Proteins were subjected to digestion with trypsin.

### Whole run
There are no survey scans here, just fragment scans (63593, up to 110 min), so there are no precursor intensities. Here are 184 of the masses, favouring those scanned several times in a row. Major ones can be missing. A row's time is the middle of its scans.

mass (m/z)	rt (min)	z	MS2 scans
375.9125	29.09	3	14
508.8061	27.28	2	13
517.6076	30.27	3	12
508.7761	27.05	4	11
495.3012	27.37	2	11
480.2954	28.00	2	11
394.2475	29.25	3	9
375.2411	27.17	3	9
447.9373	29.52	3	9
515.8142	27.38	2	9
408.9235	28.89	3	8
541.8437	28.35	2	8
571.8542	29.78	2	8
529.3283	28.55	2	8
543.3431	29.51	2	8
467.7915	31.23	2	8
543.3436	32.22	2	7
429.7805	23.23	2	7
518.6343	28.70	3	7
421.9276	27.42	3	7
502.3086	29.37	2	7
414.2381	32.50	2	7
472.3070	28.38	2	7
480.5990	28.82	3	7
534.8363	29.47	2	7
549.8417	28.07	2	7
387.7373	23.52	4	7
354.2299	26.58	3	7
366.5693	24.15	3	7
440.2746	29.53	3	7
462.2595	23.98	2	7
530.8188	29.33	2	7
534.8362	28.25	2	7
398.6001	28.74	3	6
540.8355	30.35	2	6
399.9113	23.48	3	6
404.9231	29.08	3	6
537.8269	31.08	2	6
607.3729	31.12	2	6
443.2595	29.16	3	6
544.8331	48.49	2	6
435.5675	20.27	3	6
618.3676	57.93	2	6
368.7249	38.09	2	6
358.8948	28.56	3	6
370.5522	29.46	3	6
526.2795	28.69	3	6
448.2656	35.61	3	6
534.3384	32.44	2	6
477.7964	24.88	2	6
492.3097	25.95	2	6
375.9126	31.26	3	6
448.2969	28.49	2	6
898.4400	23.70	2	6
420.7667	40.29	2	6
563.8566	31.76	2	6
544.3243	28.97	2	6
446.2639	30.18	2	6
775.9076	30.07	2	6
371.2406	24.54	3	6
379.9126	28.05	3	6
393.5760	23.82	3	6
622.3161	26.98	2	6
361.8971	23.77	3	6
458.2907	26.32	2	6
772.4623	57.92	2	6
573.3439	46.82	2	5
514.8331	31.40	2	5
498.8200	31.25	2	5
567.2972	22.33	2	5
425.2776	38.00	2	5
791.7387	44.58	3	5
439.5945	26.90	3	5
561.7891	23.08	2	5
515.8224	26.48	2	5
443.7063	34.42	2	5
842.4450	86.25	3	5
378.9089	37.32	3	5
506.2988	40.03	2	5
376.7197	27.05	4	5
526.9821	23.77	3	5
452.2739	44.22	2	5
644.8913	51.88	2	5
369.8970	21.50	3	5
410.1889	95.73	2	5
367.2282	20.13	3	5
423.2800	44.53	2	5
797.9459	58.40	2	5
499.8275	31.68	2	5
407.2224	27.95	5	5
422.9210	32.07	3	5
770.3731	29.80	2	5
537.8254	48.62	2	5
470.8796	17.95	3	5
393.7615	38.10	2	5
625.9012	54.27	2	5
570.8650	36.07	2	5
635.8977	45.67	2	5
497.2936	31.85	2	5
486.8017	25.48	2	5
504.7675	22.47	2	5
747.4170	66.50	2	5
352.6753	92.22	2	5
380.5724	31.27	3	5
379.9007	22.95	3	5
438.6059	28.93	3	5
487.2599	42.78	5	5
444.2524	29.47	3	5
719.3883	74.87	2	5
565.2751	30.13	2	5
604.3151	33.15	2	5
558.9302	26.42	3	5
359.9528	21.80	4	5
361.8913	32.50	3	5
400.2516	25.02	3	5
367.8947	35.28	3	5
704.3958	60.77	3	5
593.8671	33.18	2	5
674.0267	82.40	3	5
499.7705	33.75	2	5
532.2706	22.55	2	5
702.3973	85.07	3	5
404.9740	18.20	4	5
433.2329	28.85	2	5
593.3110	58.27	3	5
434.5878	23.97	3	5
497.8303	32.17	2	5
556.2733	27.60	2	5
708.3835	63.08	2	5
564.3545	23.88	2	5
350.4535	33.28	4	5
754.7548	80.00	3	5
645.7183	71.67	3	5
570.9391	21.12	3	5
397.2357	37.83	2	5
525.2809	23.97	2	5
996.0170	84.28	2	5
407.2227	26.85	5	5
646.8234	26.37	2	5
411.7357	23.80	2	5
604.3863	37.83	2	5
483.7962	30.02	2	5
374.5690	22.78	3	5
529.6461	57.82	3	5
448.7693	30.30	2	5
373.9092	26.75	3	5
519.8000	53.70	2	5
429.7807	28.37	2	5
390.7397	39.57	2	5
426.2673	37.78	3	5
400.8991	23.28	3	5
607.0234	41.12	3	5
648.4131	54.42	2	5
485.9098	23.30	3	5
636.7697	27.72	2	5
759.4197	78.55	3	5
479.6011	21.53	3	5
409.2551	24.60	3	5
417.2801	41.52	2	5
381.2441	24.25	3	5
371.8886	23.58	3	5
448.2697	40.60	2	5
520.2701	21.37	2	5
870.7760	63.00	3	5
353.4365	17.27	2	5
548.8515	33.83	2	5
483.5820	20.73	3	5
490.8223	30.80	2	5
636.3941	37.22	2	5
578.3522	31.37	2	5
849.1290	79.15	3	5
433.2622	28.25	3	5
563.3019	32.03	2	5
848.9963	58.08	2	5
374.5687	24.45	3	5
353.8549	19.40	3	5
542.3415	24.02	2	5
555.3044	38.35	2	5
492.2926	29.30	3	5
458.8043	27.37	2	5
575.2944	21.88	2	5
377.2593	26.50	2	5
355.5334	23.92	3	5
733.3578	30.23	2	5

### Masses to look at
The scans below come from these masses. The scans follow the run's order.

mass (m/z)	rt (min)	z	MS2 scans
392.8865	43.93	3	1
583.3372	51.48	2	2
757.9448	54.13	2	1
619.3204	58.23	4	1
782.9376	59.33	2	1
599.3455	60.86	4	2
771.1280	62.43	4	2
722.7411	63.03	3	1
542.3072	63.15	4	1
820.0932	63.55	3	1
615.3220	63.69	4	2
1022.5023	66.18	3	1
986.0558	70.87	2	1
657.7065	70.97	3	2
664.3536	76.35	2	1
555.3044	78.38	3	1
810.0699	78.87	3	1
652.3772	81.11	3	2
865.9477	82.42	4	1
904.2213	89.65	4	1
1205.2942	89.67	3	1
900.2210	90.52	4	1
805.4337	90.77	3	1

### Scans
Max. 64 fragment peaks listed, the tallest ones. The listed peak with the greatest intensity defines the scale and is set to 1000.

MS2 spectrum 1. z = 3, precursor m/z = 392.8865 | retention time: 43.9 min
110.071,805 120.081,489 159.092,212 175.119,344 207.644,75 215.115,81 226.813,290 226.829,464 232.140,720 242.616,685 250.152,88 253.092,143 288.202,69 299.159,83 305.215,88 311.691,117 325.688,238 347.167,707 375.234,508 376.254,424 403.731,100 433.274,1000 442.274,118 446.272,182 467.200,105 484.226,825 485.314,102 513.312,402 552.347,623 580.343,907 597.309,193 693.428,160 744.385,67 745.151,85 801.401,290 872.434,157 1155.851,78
Rank 1: [TMTpro]-AGFLHDGR
Probability correct: 99%
Annotation: 175.119 (y1 +R), 232.140 (y2 +G), 347.167 (y3 +D), 484.226 (y4 +H), 242.616 (y4++), 597.309 (y5 +L), 299.159 (y5++), 744.385 (y6 +F), 801.401 (y7 +G), 376.254 (b1 +[TMTpro]-A), 433.274 (b2 +G), 580.343 (b3 +F), 693.428 (b4 +L), 215.115 (y2-NH3), 467.200 (y4-NH3), 552.347 (a3), 253.092 (internal HD), 110.071 (immonium H), 120.081 (immonium F), 305.215 (cleaved tag)

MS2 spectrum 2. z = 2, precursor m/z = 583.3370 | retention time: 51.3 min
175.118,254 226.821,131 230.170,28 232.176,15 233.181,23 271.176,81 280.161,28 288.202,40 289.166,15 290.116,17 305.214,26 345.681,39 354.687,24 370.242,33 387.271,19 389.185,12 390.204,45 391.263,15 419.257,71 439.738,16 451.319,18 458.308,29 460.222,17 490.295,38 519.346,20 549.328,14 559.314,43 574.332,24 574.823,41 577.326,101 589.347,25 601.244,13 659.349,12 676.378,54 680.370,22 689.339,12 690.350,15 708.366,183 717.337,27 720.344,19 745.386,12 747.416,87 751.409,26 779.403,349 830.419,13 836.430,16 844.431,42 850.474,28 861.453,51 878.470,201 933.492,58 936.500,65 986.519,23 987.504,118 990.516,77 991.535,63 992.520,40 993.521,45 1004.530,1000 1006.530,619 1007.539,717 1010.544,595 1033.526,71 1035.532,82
Rank 1: [TMTpro]-NASMAVLR
Probability correct: 99%
Annotation: 175.118 (y1 +R), 288.202 (y2 +L), 387.271 (y3 +V), 458.308 (y4 +A), 589.347 (y5 +M), 676.378 (y6 +S), 747.416 (y7 +A), 419.257 (b1 +[TMTpro]-N), 490.295 (b2 +A), 577.326 (b3 +S), 708.366 (b4 +M), 779.403 (b5 +A), 878.470 (b6 +V), 271.176 (y2-NH3), 370.242 (y3-NH3), 659.349 (y6-NH3), 559.314 (b3-H2O), 690.350 (b4-H2O), 391.263 (a1), 549.328 (a3), 680.370 (a4), 751.409 (a5), 850.474 (a6), 574.332 (prec-H2O++), 574.823 (prec-NH3++), 290.116 (internal ASM), 389.185 (internal SMAV), 305.214 (cleaved tag)

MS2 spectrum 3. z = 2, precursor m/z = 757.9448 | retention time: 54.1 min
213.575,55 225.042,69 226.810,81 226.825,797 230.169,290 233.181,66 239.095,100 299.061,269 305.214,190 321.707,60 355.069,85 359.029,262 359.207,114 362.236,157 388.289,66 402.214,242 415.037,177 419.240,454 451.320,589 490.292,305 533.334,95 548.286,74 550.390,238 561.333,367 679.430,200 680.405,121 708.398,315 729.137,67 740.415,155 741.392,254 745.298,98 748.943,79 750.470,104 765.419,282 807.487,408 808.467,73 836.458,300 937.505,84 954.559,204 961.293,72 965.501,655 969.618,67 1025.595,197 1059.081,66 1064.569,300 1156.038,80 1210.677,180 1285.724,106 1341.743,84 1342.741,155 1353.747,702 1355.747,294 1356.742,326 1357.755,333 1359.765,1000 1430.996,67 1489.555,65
Rank 1: [TMTpro]-GQAFGAEVK[TMTpro]
Probability correct: 99%
Annotation: 451.320 (y1 +K[TMTpro]), 550.390 (y2 +V), 679.430 (y3 +E), 750.470 (y4 +A), 807.487 (y5 +G), 954.559 (y6 +F), 1025.595 (y7 +A), 362.236 (b1 +[TMTpro]-G), 490.292 (b2 +Q), 561.333 (b3 +A), 708.398 (b4 +F), 765.419 (b5 +G), 836.458 (b6 +A), 965.501 (b7 +E), 1064.569 (b8 +V), 533.334 (a3), 680.405 (a4), 808.467 (a6), 937.505 (a7), 748.943 (prec-H2O++), 305.214 (cleaved tag)

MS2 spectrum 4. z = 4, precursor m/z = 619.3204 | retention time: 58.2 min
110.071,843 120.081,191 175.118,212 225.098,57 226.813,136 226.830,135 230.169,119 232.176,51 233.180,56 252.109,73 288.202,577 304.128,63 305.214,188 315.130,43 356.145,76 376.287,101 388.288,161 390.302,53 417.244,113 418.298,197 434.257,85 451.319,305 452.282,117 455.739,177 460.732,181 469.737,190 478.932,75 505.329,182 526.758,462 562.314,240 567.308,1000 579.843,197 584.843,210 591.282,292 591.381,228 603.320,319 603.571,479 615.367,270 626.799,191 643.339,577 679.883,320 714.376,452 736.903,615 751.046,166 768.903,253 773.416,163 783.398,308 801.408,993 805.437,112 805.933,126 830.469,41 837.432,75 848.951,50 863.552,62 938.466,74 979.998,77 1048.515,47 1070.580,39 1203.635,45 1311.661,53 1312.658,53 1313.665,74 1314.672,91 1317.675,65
Rank 1: [TMTpro]-FDFSHNEAM[Oxidation]K[TMTpro]PEEIR
Probability correct: 99%
Annotation: 175.118 (y1 +R), 288.202 (y2 +I), 417.244 (y3 +E), 643.339 (y5 +PE), 768.903 (y10++), 837.432 (y11++ +H), 452.282 (b1 +[TMTpro]-F), 567.308 (b2 +D), 714.376 (b3 +F), 801.408 (b4 +S), 938.466 (b5 +H), 469.737 (b5++), 526.758 (b6++ +N), 591.282 (b7++ +E), 626.799 (b8++ +A), 736.903 (y10-CH4SO++), 805.437 (y11-CH4SO++), 783.398 (b4-H2O), 460.732 (b5-H2O++), 773.416 (a4), 603.320 (prec-CH4SO++++), 225.098 (internal SH), 252.109 (internal HN), 315.130 (internal NEA), 356.145 (internal PEE), 110.071 (immonium H), 120.081 (immonium F), 305.214 (cleaved tag), 603.571 (prec-CH4SO++++ iso1), 805.933 (y11-CH4SO++ iso1)

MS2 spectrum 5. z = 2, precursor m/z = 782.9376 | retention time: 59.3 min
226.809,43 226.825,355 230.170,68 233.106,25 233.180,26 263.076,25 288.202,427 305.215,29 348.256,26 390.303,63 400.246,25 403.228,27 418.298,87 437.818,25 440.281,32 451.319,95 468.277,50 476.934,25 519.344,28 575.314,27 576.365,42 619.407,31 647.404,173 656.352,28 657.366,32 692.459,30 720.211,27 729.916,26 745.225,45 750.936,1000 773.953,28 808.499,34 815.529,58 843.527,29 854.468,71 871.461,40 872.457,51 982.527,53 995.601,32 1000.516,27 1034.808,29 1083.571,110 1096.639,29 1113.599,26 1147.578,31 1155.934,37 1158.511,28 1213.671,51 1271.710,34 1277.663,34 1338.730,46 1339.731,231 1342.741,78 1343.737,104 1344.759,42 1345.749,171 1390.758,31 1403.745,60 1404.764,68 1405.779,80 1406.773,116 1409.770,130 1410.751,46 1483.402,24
Rank 1: [TMTpro]-LTGAPVM[Oxidation]ATDLR
Probability correct: 99%
Annotation: 288.202 (y2 +LR), 403.228 (y3 +D), 575.314 (y5 +AT), 1147.578 (y11), 418.298 (b1 +[TMTpro]-L), 519.344 (b2 +T), 576.365 (b3 +G), 647.404 (b4 +A), 843.527 (b6 +PV), 1277.663 (b10), 1390.758 (b11 +L), 854.468 (y8-CH4SO), 982.527 (y10-CH4SO), 1083.571 (y11-CH4SO), 1213.671 (b10-CH4SO), 390.303 (a1), 619.407 (a4), 815.529 (a6), 750.936 (prec-CH4SO++), 305.215 (cleaved tag)

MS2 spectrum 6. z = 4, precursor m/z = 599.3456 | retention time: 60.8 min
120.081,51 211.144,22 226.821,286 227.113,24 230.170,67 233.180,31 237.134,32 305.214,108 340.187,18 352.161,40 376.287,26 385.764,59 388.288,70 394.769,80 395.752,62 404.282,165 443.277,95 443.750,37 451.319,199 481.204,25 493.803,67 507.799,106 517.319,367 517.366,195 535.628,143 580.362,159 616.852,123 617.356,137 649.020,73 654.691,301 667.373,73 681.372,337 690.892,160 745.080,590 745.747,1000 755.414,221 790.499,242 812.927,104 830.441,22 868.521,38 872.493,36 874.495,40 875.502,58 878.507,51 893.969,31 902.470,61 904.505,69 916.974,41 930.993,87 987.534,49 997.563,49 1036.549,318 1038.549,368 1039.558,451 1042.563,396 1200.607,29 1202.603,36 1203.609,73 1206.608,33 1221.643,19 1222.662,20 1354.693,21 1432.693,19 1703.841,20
Rank 1: [TMTpro]-VLPRDEFAESRPLEK[TMTpro]
Probability correct: 99%
Annotation: 451.319 (y1 +K[TMTpro]), 580.362 (y2 +E), 790.499 (y4 +PL), 395.752 (y4++), 517.319 (y6++ +SR), 617.356 (y8++ +AE), 690.892 (y9++ +F), 755.414 (y10++ +E), 812.927 (y11++ +D), 404.282 (b1 +[TMTpro]-V), 517.366 (b2 +L), 385.764 (b4++ +PR), 443.277 (b5++ +D), 507.799 (b6++ +E), 616.852 (b8++ +FA), 681.372 (b9++ +E), 535.628 (b11+++ +SR), 930.993 (y13-NH3++), 987.534 (y14-NH3++), 868.521 (b5-NH3), 997.563 (b6-NH3), 376.287 (a1), 340.187 (internal PLE), 120.081 (immonium F), 305.214 (cleaved tag)

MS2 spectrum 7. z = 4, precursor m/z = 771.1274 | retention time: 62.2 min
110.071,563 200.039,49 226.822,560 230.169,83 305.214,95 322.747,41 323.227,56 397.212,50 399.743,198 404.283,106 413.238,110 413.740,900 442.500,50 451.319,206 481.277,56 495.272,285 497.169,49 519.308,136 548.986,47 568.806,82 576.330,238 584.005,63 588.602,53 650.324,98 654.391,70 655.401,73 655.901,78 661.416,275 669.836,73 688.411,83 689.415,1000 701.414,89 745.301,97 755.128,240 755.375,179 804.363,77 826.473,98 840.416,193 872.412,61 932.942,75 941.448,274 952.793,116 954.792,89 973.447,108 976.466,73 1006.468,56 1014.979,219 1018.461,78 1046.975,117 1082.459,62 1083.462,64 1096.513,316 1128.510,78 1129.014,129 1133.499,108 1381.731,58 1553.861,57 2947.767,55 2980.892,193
Rank 1: [TMTpro]-VDGLHYFSDNK[TMTpro]DVDGDQT[Dehydrated]YM[Oxidation]R
Probability correct: 15%
Alternative assignments: [TMTpro]-VDGLHYFSDNK[TMTpro]DVD[Dehydrated]GDQTYM[Oxidation]R - 10%; [TMTpro]-VDGLHYFSDNK[TMTpro]DVDGD[Dehydrated]QTYM[Oxidation]R - 10%
The fragments leave the site open.
Annotation (first sequence): 1082.459 (y9), 872.412 (y12++ +NK[TMTpro]D), 973.447 (y14++ +SD), 1046.975 (y15++ +F), 1128.510 (y16++ +Y), 404.283 (b1 +[TMTpro]-V), 519.308 (b2 +D), 576.330 (b3 +G), 689.415 (b4 +L), 826.473 (b5 +H), 413.740 (b5++), 495.272 (b6++ +Y), 568.806 (b7++ +F), 669.836 (b9++ +SD), 804.363 (y7-CH4SO), 1018.461 (y9-CH4SO), 840.416 (y12-CH4SO++), 941.448 (y14-CH4SO++), 1014.979 (y15-CH4SO++), 1096.513 (y16-CH4SO++), 661.416 (a4), 755.128 (prec-CH4SO++++), 110.071 (immonium H), 305.214 (cleaved tag), 755.375 (prec-CH4SO++++ iso1), 1083.462 (y9 iso1), 1129.014 (y16++ iso1)

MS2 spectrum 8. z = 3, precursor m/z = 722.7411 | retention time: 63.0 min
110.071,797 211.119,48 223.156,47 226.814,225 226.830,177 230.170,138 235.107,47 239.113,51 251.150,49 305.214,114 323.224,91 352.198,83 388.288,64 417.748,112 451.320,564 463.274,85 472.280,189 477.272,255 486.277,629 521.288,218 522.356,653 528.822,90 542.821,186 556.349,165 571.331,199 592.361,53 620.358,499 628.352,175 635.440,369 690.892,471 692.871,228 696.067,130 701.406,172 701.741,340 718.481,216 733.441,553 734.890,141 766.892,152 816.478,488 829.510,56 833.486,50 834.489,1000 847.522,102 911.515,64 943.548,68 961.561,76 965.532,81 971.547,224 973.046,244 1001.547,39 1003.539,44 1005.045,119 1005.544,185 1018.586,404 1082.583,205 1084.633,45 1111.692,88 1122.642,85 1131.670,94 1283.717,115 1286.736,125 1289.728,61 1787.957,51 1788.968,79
Rank 1: [TMTpro]-SEVLTHIGNEM[Oxidation]LAK[TMTpro]
Probability correct: 99%
Annotation: 451.320 (y1 +K[TMTpro]), 522.356 (y2 +A), 635.440 (y3 +L), 911.515 (y5 +EM[Oxidation]), 1082.583 (y7 +GN), 521.288 (b2 +[TMTpro]-SE), 620.358 (b3 +V), 733.441 (b4 +L), 834.489 (b5 +T), 971.547 (b6 +H), 486.277 (b6++), 1084.633 (b7 +I), 542.821 (b7++), 571.331 (b8++ +G), 628.352 (b9++ +N), 692.871 (b10++ +E), 718.481 (y4-CH4SO), 847.522 (y5-CH4SO), 961.561 (y6-CH4SO), 1018.586 (y7-CH4SO), 1131.670 (y8-CH4SO), 816.478 (b5-H2O), 477.272 (b6-H2O++), 592.361 (a3), 943.548 (a6), 701.406 (prec-CH4SO+++), 211.119 (internal TH-CO), 223.156 (internal HI-CO), 239.113 (internal TH), 251.150 (internal HI), 352.198 (internal LTH), 110.071 (immonium H), 305.214 (cleaved tag), 701.741 (prec-CH4SO+++ iso1)

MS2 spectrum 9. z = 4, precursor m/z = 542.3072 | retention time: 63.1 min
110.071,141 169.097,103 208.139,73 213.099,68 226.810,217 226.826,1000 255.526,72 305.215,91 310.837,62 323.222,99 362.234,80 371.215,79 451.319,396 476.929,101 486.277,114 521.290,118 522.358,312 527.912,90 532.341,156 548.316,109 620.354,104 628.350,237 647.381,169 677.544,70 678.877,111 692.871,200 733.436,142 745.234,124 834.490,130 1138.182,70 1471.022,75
The same neutral mass as scan 8, in a different charge state and at about the same time. Recurring here: that scan's b3, b4, b5, b6++, b9++, b10++, y1 and y2.
Rank 1: [TMTpro]-SEVLTHIGNEM[Oxidation]LAK[TMTpro]
Probability correct: 99%
Annotation: 451.319 (y1 +K[TMTpro]), 522.358 (y2 +A), 521.290 (b2 +[TMTpro]-SE), 620.354 (b3 +V), 733.436 (b4 +L), 834.490 (b5 +T), 486.277 (b6++ +H), 628.350 (b9++ +IGN), 692.871 (b10++ +E), 110.071 (immonium H), 305.215 (cleaved tag)

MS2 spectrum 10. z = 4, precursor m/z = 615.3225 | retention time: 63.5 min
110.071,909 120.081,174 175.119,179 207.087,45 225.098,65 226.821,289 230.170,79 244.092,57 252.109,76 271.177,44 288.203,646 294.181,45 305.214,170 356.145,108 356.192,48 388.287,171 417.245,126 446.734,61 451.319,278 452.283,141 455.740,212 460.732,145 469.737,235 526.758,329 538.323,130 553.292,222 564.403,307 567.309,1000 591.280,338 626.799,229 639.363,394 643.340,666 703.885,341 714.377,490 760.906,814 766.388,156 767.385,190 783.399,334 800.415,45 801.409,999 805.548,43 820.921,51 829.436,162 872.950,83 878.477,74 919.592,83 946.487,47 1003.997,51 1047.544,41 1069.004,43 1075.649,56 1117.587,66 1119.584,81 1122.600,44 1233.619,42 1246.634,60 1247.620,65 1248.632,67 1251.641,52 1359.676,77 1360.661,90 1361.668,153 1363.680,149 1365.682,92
Relative to scan 4, this peptide measures about 15.99 Da lighter. Shared peaks include that scan's b5++, b6++, b7++, b8++, y1, y2, y3 and y5. Shifted by that mass, divided by the ion's charge: that scan's y10++ to 760.906, y11++ to 829.436.
Rank 1: [TMTpro]-FDFSHNEAMK[TMTpro]PEEIR
Probability correct: 99%
Annotation: 175.119 (y1 +R), 288.203 (y2 +I), 417.245 (y3 +E), 643.340 (y5 +PE), 1075.649 (y6 +K[TMTpro]), 538.323 (y6++), 639.363 (y8++ +AM), 703.885 (y9++ +E), 760.906 (y10++ +N), 829.436 (y11++ +H), 553.292 (y11+++), 872.950 (y12++ +S), 946.487 (y13++ +F), 1003.997 (y14++ +D), 452.283 (b1 +[TMTpro]-F), 567.309 (b2 +D), 714.377 (b3 +F), 801.409 (b4 +S), 469.737 (b5++ +H), 526.758 (b6++ +N), 591.280 (b7++ +E), 626.799 (b8++ +A), 271.177 (y2-NH3), 820.921 (y11-NH3++), 783.399 (b4-H2O), 460.732 (b5-H2O++), 207.087 (internal SH-H2O), 225.098 (internal SH), 244.092 (internal NE), 252.109 (internal HN), 356.145 (internal PEE), 110.071 (immonium H), 120.081 (immonium F), 305.214 (cleaved tag)

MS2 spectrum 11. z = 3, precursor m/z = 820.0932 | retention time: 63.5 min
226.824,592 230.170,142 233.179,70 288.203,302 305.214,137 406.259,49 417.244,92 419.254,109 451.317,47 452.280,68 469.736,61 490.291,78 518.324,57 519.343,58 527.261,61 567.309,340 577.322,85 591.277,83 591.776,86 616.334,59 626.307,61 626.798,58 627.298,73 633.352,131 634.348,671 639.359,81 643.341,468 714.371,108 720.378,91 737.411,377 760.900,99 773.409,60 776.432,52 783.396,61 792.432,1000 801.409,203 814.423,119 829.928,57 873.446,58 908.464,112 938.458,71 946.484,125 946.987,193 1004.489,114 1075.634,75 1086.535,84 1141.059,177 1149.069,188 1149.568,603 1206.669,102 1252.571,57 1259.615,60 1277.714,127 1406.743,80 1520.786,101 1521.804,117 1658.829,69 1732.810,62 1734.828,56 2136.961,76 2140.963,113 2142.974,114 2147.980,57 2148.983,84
Same neutral mass as scan 10, at another charge and at about the same time. Recurring here: scan 10's b8++, y2, y3, y5, y6, y8++, y10++ and y13++.
Rank 1: [TMTpro]-FDFSHNEAMK[TMTpro]PEEIR
Probability correct: 99%
Annotation: 288.203 (y2 +IR), 417.244 (y3 +E), 643.341 (y5 +PE), 1075.634 (y6 +K[TMTpro]), 1206.669 (y7 +M), 1277.714 (y8 +A), 639.359 (y8++), 1406.743 (y9 +E), 1520.786 (y10 +N), 760.900 (y10++), 946.484 (y13++ +FSH), 452.280 (b1 +[TMTpro]-F), 567.309 (b2 +D), 714.371 (b3 +F), 801.409 (b4 +S), 938.458 (b5 +H), 469.736 (b5++), 591.277 (b7++ +NE), 1252.571 (b8 +A), 626.798 (b8++), 908.464 (b10++ +MK[TMTpro]), 626.307 (y5-NH3), 783.396 (b4-H2O), 773.409 (a4), 814.423 (prec-NH3+++), 305.214 (cleaved tag), 591.776 (b7++ iso1), 627.298 (b8++ iso1), 946.987 (y13++ iso1)

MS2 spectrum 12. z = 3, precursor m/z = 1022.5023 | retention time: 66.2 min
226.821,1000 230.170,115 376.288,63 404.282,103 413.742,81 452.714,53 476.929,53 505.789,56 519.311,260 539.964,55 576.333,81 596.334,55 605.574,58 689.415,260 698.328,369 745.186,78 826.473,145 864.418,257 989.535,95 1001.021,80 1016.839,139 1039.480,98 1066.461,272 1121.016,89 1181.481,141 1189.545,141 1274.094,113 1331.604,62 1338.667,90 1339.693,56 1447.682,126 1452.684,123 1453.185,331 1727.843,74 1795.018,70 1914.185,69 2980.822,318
Rank 1: [TMTpro]-VDGLHYFSDNK[TMTpro]DVD[Dehydrated]GDQTYMR
Probability correct: 40%
Alternative assignments: [TMTpro]-VDGLHYFSDNK[TMTpro]DVDGD[Dehydrated]QTYMR - 40%
The fragments leave the site open.
Annotation (first sequence): 698.328 (y5), 1066.461 (y9), 1181.481 (y10 +D), 1727.843 (y12 +NK[TMTpro]), 864.418 (y12++), 1274.094 (y19++), 1331.604 (y20++ +D), 404.282 (b1 +[TMTpro]-V), 519.311 (b2 +D), 576.333 (b3 +G), 689.415 (b4 +L), 826.473 (b5 +H), 413.742 (b5++), 989.535 (b6 +Y), 1338.667 (b9 +FSD), 1452.684 (b10 +N), 376.288 (a1), 1016.839 (prec-NH3+++)

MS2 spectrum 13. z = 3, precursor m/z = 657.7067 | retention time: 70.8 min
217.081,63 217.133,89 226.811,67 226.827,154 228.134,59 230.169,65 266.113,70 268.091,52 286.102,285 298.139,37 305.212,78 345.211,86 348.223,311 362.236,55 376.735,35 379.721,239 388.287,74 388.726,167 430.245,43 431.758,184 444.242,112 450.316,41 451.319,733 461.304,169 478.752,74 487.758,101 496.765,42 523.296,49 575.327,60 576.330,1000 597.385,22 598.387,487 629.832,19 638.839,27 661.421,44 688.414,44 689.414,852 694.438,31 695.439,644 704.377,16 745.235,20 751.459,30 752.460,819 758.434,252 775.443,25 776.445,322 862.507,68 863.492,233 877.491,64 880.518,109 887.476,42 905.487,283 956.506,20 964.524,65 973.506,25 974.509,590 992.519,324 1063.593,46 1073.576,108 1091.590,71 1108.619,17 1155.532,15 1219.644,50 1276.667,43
Rank 1: [TMTpro]-GVDISESVQGPFK[TMTpro]
Probability correct: 99%
Annotation: 451.319 (y1 +K[TMTpro]), 598.387 (y2 +F), 695.439 (y3 +P), 348.223 (y3++), 752.460 (y4 +G), 376.735 (y4++), 880.518 (y5 +Q), 362.236 (b1 +[TMTpro]-G), 461.304 (b2 +V), 576.330 (b3 +D), 689.414 (b4 +I), 776.445 (b5 +S), 905.487 (b6 +E), 992.519 (b7 +S), 1091.590 (b8 +V), 1219.644 (b9 +Q), 1276.667 (b10 +G), 863.492 (y5-NH3), 758.434 (b5-H2O), 887.476 (b6-H2O), 974.509 (b7-H2O), 1073.576 (b8-H2O), 661.421 (a4), 877.491 (a6), 964.524 (a7), 1063.593 (a8), 217.081 (internal SE), 228.134 (internal VQ), 305.212 (cleaved tag)

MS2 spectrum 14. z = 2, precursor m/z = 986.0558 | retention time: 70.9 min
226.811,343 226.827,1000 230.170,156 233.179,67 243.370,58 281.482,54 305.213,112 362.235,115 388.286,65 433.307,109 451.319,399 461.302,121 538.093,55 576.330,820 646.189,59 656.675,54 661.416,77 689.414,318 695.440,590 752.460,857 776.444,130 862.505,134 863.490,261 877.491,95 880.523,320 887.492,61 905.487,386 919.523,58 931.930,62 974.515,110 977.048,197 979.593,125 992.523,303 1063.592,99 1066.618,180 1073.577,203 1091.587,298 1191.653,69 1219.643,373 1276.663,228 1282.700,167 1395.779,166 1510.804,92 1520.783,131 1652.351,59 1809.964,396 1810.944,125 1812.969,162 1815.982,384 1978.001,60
The same neutral mass as scan 13, at another charge and at about the same time. The peaks in common include that scan's b7, b8, b9, b10, y1, y3, y4 and y5.
Rank 1: [TMTpro]-GVDISESVQGPFK[TMTpro]
Probability correct: 99%
Annotation: 451.319 (y1 +K[TMTpro]), 695.440 (y3 +PF), 752.460 (y4 +G), 880.523 (y5 +Q), 979.593 (y6 +V), 1066.618 (y7 +S), 1282.700 (y9 +SE), 1395.779 (y10 +I), 1510.804 (y11 +D), 362.235 (b1 +[TMTpro]-G), 461.302 (b2 +V), 576.330 (b3 +D), 689.414 (b4 +I), 776.444 (b5 +S), 905.487 (b6 +E), 992.523 (b7 +S), 1091.587 (b8 +V), 1219.643 (b9 +Q), 1276.663 (b10 +G), 1520.783 (b12 +PF), 863.490 (y5-NH3), 974.515 (b7-H2O), 1073.577 (b8-H2O), 433.307 (a2), 661.416 (a4), 877.491 (a6), 1063.592 (a8), 1191.653 (a9), 977.048 (prec-H2O++), 305.213 (cleaved tag)

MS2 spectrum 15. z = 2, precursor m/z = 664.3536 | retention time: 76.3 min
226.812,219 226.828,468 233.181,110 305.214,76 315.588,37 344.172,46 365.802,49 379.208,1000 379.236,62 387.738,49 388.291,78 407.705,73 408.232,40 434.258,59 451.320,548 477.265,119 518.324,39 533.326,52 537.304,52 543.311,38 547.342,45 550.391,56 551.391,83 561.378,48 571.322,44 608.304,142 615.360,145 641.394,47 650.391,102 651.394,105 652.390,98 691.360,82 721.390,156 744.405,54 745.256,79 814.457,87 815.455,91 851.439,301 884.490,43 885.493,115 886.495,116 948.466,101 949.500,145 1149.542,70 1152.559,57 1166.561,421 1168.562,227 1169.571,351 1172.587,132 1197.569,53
Rank 1: [TMTpro]-GDMLLDGFR
Probability correct: 40%
Annotation: 379.208 (y3 +GFR), 851.439 (y7), 477.265 (b2 +[TMTpro]-GD), 608.304 (b3 +M), 721.390 (b4 +L), 949.500 (b6 +LD), 948.466 (y8-H2O), 305.214 (cleaved tag)

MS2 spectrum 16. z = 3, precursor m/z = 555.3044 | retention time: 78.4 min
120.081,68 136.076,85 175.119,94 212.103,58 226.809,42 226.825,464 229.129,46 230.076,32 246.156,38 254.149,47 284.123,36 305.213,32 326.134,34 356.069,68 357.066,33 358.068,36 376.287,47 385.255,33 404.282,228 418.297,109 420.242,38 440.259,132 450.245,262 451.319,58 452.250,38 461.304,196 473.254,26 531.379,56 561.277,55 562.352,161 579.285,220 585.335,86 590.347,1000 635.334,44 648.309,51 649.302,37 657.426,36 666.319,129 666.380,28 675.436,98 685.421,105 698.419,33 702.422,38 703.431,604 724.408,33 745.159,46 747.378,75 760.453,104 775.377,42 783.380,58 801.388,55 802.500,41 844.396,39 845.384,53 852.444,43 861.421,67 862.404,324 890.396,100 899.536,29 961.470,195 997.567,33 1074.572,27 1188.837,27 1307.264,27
Rank 1: [TMTpro]-VGELVN[Ammonia-loss]VSEGFAR
Probability correct: 75%
Annotation: 175.119 (y1 +R), 246.156 (y2 +A), 450.245 (y4 +GF), 579.285 (y5 +E), 666.319 (y6 +S), 862.404 (y8 +N[Ammonia-loss]V), 961.470 (y9 +V), 404.282 (b1 +[TMTpro]-V), 461.304 (b2 +G), 590.347 (b3 +E), 703.431 (b4 +L), 802.500 (b5 +V), 229.129 (y2-NH3), 561.277 (y5-H2O), 648.309 (y6-H2O), 747.378 (y7-H2O), 844.396 (y8-H2O), 845.384 (y8-NH3), 685.421 (b4-H2O), 376.287 (a1), 562.352 (a3), 675.436 (a4), 284.123 (internal N[Ammonia-loss]VS), 120.081 (immonium F), 305.213 (cleaved tag)

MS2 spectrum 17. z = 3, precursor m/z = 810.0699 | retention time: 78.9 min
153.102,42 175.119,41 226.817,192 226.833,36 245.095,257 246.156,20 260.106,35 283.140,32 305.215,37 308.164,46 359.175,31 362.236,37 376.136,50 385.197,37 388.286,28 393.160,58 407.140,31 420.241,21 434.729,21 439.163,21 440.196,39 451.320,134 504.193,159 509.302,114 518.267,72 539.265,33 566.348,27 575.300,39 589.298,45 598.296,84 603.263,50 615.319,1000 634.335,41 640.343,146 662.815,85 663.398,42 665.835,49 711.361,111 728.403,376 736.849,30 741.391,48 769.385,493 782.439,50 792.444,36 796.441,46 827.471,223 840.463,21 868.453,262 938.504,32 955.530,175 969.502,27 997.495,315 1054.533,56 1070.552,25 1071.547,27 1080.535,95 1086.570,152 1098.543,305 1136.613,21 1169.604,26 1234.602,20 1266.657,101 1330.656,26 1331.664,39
Rank 1: [TMTpro]-GFMEVETPM[Oxidation]MQVIPGGASAR
Probability correct: 70%
Alternative assignments: [TMTpro]-GFMEVETP[Oxidation]MMQVIPGGASAR - 25%
The fragments leave the site open.
Annotation (first sequence): 175.119 (y1 +R), 246.156 (y2 +A), 518.267 (y6), 615.319 (y7 +P), 308.164 (y7++), 728.403 (y8 +I), 827.471 (y9 +V), 955.530 (y10 +Q), 1086.570 (y11 +M), 1330.656 (y13 +PM[Oxidation]), 665.835 (y13++), 362.236 (b1 +[TMTpro]-G), 509.302 (b2 +F), 640.343 (b3 +M), 769.385 (b4 +E), 868.453 (b5 +V), 997.495 (b6 +E), 1098.543 (b7 +T), 598.296 (y7-NH3), 938.504 (y10-NH3), 1169.604 (y12-CH4SO), 1266.657 (y13-CH4SO), 1080.535 (b7-H2O), 741.391 (a4), 840.463 (a5), 969.502 (a6), 1070.552 (a7), 245.095 (internal PM[Oxidation]), 260.106 (internal MQ), 283.140 (internal PGGA), 359.175 (internal MQV), 376.136 (internal PM[Oxidation]M), 407.140 (internal M[Oxidation]MQ), 504.193 (internal PM[Oxidation]MQ), 603.263 (internal PM[Oxidation]MQV), 305.215 (cleaved tag), 1071.547 (a7 iso1), 1331.664 (y13 iso1)

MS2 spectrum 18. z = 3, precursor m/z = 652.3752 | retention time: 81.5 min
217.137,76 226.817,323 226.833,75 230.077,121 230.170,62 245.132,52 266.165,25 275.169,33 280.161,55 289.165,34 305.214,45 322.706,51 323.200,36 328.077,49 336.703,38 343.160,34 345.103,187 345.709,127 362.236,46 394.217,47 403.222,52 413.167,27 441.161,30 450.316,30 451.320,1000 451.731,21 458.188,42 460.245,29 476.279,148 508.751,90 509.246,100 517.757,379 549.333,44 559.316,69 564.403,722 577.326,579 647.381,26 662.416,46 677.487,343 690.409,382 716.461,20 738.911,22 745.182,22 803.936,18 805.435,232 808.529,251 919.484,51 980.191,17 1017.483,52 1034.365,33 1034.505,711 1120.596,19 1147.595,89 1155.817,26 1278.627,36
Rank 1: [TMTpro]-GNTLDNDIMLIK[TMTpro]
Probability correct: 99%
Annotation: 451.320 (y1 +K[TMTpro]), 564.403 (y2 +I), 677.487 (y3 +L), 808.529 (y4 +M), 362.236 (b1 +[TMTpro]-G), 476.279 (b2 +N), 577.326 (b3 +T), 690.409 (b4 +L), 805.435 (b5 +D), 919.484 (b6 +N), 1034.505 (b7 +D), 1147.595 (b8 +I), 1278.627 (b9 +M), 559.316 (b3-H2O), 1017.483 (b7-NH3), 549.333 (a3), 662.416 (a4), 217.137 (internal IM-CO), 230.077 (internal DN), 245.132 (internal IM), 343.160 (internal LDN), 345.103 (internal DND), 458.188 (internal LDND), 305.214 (cleaved tag)

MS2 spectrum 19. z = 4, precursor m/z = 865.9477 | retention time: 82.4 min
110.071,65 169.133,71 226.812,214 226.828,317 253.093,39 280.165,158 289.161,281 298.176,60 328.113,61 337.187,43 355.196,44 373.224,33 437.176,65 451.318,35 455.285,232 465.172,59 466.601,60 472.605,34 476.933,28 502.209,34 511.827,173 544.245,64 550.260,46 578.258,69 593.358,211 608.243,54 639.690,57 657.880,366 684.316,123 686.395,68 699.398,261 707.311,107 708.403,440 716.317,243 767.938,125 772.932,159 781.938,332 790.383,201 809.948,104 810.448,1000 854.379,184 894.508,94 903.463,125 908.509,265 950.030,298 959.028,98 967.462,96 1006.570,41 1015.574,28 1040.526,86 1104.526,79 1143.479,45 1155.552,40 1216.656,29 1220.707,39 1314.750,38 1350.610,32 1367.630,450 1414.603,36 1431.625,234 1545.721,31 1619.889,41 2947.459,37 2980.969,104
Rank 1: [TMTpro]-K[TMTpro]GDIYETFGPVTIPDDHLFVM[Oxidation]GDNR
Probability correct: 99%
Annotation: 289.161 (y2 +NR), 608.243 (y5 +M[Oxidation]GD), 707.311 (y6 +V), 854.379 (y7 +F), 967.462 (y8 +L), 1104.526 (y9 +H), 1431.625 (y12 +PDD), 716.317 (y12++), 455.285 (b3++ +[TMTpro]-K[TMTpro]GD), 511.827 (b4++ +I), 593.358 (b5++ +Y), 1314.750 (b6 +E), 657.880 (b6++), 708.403 (b7++ +T), 781.938 (b8++ +F), 1619.889 (b9 +G), 810.448 (b9++), 908.509 (b11++ +PV), 959.028 (b12++ +T), 1015.574 (b13++ +I), 544.245 (y5-CH4SO), 790.383 (y7-CH4SO), 903.463 (y8-CH4SO), 1040.526 (y9-CH4SO), 1155.552 (y10-CH4SO), 1367.630 (y12-CH4SO), 1414.603 (y12-NH3), 684.316 (y12-CH4SO++), 699.398 (b7-H2O++), 772.932 (b8-H2O++), 950.030 (b12-H2O++), 1006.570 (b13-H2O++), 253.093 (internal DH), 280.165 (internal PVT-H2O), 298.176 (internal PVT), 328.113 (internal PDD), 355.196 (internal GPVT), 465.172 (internal PDDH), 578.258 (internal PDDHL), 110.071 (immonium H)

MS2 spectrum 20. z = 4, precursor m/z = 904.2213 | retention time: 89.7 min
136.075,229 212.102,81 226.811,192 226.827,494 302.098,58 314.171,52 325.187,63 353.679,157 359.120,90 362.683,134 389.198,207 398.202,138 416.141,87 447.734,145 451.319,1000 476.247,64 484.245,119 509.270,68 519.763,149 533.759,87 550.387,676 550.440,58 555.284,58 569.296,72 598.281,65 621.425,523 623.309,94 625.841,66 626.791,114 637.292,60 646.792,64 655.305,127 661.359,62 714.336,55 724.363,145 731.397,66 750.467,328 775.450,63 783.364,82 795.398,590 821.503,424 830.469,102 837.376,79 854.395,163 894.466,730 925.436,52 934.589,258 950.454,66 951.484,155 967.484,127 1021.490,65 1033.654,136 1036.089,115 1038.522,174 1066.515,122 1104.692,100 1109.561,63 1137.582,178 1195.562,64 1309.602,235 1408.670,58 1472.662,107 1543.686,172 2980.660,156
Rank 1: [TMTpro]-GM[Oxidation]NTAVGDEGGYAPNLGSNAEALAVIAEAVK[TMTpro]
Probability correct: 99%
Annotation: 451.319 (y1 +K[TMTpro]), 550.387 (y2 +V), 621.425 (y3 +A), 750.467 (y4 +E), 821.503 (y5 +A), 934.589 (y6 +I), 1033.654 (y7 +V), 1104.692 (y8 +A), 1036.089 (y18++), 509.270 (b2 +[TMTpro]-GM[Oxidation]), 623.309 (b3 +N), 724.363 (b4 +T), 795.398 (b5 +A), 894.466 (b6 +V), 951.484 (b7 +G), 1066.515 (b8 +D), 1195.562 (b9 +E), 1309.602 (b11 +GG), 1472.662 (b12 +Y), 1543.686 (b13 +A), 731.397 (b5-CH4SO), 830.469 (b6-CH4SO), 1408.670 (b12-CH4SO), 1038.522 (a8), 212.102 (internal PN), 302.098 (internal GDE), 314.171 (internal EAL), 325.187 (internal PNL), 359.120 (internal GDEG), 136.075 (immonium Y)

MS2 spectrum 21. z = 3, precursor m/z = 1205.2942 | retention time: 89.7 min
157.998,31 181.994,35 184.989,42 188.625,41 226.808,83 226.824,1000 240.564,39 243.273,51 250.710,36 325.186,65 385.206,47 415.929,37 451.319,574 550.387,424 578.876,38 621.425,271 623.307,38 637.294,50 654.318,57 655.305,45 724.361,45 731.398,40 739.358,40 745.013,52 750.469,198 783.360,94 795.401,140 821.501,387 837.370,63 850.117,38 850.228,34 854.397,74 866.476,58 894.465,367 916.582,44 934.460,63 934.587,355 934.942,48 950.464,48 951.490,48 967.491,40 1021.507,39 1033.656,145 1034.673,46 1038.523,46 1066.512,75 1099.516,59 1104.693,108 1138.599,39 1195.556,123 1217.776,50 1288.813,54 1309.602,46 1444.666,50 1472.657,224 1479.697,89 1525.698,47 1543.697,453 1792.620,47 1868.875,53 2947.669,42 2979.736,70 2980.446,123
Same neutral mass as scan 20, at another charge and at about the same time. Shared peaks include that scan's y1, y2, y3, y4, y5, y6, y7 and y8.
Rank 1: [TMTpro]-GM[Oxidation]NTAVGDEGGYAPNLGSNAEALAVIAEAVK[TMTpro]
Probability correct: 99%
Annotation: 451.319 (y1 +K[TMTpro]), 550.387 (y2 +V), 621.425 (y3 +A), 750.469 (y4 +E), 821.501 (y5 +A), 934.587 (y6 +I), 1033.656 (y7 +V), 1104.693 (y8 +A), 1217.776 (y9 +L), 1288.813 (y10 +A), 623.307 (b3 +[TMTpro]-GM[Oxidation]N), 724.361 (b4 +T), 795.401 (b5 +A), 894.465 (b6 +V), 951.490 (b7 +G), 1066.512 (b8 +D), 1195.556 (b9 +E), 1309.602 (b11 +GG), 1472.657 (b12 +Y), 1543.697 (b13 +A), 916.582 (y6-H2O), 731.398 (b5-CH4SO), 934.460 (b7-NH3), 1479.697 (b13-CH4SO), 1525.698 (b13-H2O), 866.476 (a6), 1038.523 (a8), 1444.666 (a12), 325.186 (internal PNL), 385.206 (internal AEAL)

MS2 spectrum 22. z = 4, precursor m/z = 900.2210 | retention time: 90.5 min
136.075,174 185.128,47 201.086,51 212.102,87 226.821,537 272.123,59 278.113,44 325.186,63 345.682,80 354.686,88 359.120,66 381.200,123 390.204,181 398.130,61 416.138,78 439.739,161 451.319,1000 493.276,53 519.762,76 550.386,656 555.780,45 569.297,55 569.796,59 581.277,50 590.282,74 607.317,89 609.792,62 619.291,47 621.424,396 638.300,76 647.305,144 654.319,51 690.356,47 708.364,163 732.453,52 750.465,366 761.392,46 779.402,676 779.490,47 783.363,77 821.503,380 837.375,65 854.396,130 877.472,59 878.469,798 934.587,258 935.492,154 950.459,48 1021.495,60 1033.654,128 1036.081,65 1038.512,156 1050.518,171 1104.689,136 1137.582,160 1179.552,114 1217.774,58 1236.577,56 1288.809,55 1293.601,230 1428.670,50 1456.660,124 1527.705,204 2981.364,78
Against scan 20, this peptide measures about 16.00 Da lighter. The peaks in common include scan 20's y2, y3, y4, y5, y6, y7, y8 and y18++. Moved by the same mass: that scan's b2 to 493.276, b3 to 607.317, b4 to 708.364, b5 to 779.402, b6 to 878.469.
Rank 1: [TMTpro]-GMNTAVGDEGGYAPNLGSNAEALAVIAEAVK[TMTpro]
Probability correct: 99%
Annotation: 451.319 (y1 +K[TMTpro]), 550.386 (y2 +V), 621.424 (y3 +A), 750.465 (y4 +E), 821.503 (y5 +A), 934.587 (y6 +I), 1033.654 (y7 +V), 1104.689 (y8 +A), 1217.774 (y9 +L), 1288.809 (y10 +A), 1036.081 (y18++), 493.276 (b2 +[TMTpro]-GM), 607.317 (b3 +N), 708.364 (b4 +T), 779.402 (b5 +A), 878.469 (b6 +V), 935.492 (b7 +G), 1050.518 (b8 +D), 1179.552 (b9 +E), 1236.577 (b10 +G), 1293.601 (b11 +G), 1456.660 (b12 +Y), 1527.705 (b13 +A), 732.453 (y4-H2O), 690.356 (b4-H2O), 761.392 (b5-H2O), 1428.670 (a12), 185.128 (internal AL), 201.086 (internal AE), 212.102 (internal PN), 272.123 (internal VGD), 278.113 (internal GGY), 325.186 (internal PNL), 359.120 (internal GDEG), 136.075 (immonium Y)

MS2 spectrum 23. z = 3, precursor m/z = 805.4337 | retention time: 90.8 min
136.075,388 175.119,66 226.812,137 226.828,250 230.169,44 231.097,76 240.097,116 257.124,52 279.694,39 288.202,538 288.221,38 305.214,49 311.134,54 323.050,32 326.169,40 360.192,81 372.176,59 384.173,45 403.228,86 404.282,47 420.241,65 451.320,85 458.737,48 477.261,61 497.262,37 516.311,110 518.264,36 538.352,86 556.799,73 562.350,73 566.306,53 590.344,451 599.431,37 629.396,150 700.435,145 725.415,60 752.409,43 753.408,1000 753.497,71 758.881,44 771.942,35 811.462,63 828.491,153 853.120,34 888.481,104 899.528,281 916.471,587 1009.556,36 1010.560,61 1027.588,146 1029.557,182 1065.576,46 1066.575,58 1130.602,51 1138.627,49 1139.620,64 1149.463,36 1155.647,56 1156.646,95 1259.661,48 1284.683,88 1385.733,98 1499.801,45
Rank 1: [TMTpro]-DGLYYLTEQQAQAILDLR
Probability correct: 99%
Annotation: 175.119 (y1 +R), 288.202 (y2 +L), 403.228 (y3 +D), 516.311 (y4 +L), 629.396 (y5 +I), 700.435 (y6 +A), 828.491 (y7 +Q), 899.528 (y8 +A), 1027.588 (y9 +Q), 1155.647 (y10 +Q), 1284.683 (y11 +E), 1385.733 (y12 +T), 420.241 (b1 +[TMTpro]-D), 477.261 (b2 +G), 590.344 (b3 +L), 753.408 (b4 +Y), 916.471 (b5 +Y), 1029.557 (b6 +L), 1130.602 (b7 +T), 811.462 (y7-NH3), 1010.560 (y9-NH3), 1138.627 (y10-NH3), 562.350 (a3), 725.415 (a4), 888.481 (a5), 231.097 (internal TE), 257.124 (internal QQ), 136.075 (immonium Y), 305.214 (cleaved tag)

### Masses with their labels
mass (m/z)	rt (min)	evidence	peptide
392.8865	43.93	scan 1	[TMTpro]-AGFLHDGR
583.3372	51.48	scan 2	[TMTpro]-NASMAVLR
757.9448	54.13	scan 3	[TMTpro]-GQAFGAEVK[TMTpro]
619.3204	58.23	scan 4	[TMTpro]-FDFSHNEAM[Oxidation]K[TMTpro]PEEIR
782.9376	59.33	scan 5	[TMTpro]-LTGAPVM[Oxidation]ATDLR
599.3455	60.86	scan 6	[TMTpro]-VLPRDEFAESRPLEK[TMTpro]
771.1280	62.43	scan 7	[TMTpro]-VDGLHYFSDNK[TMTpro]DVDGDQT[Dehydrated]YM[Oxidation]R (only a guess)
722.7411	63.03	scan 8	[TMTpro]-SEVLTHIGNEM[Oxidation]LAK[TMTpro]
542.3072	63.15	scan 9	[TMTpro]-SEVLTHIGNEM[Oxidation]LAK[TMTpro]
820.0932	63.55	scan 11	[TMTpro]-FDFSHNEAMK[TMTpro]PEEIR
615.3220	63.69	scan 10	[TMTpro]-FDFSHNEAMK[TMTpro]PEEIR
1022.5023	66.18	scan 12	[TMTpro]-VDGLHYFSDNK[TMTpro]DVD[Dehydrated]GDQTYMR (site uncertain)
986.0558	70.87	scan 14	[TMTpro]-GVDISESVQGPFK[TMTpro]
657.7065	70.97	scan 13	[TMTpro]-GVDISESVQGPFK[TMTpro]
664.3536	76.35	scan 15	[TMTpro]-GDMLLDGFR (only a guess)
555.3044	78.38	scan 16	[TMTpro]-VGELVN[Ammonia-loss]VSEGFAR (uncertain)
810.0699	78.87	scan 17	[TMTpro]-GFMEVETPM[Oxidation]MQVIPGGASAR (site uncertain)
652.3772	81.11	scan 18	[TMTpro]-GNTLDNDIMLIK[TMTpro]
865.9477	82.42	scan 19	[TMTpro]-K[TMTpro]GDIYETFGPVTIPDDHLFVM[Oxidation]GDNR
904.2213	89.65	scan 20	[TMTpro]-GM[Oxidation]NTAVGDEGGYAPNLGSNAEALAVIAEAVK[TMTpro]
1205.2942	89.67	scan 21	[TMTpro]-GM[Oxidation]NTAVGDEGGYAPNLGSNAEALAVIAEAVK[TMTpro]
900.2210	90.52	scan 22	[TMTpro]-GMNTAVGDEGGYAPNLGSNAEALAVIAEAVK[TMTpro]
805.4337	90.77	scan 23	[TMTpro]-DGLYYLTEQQAQAILDLR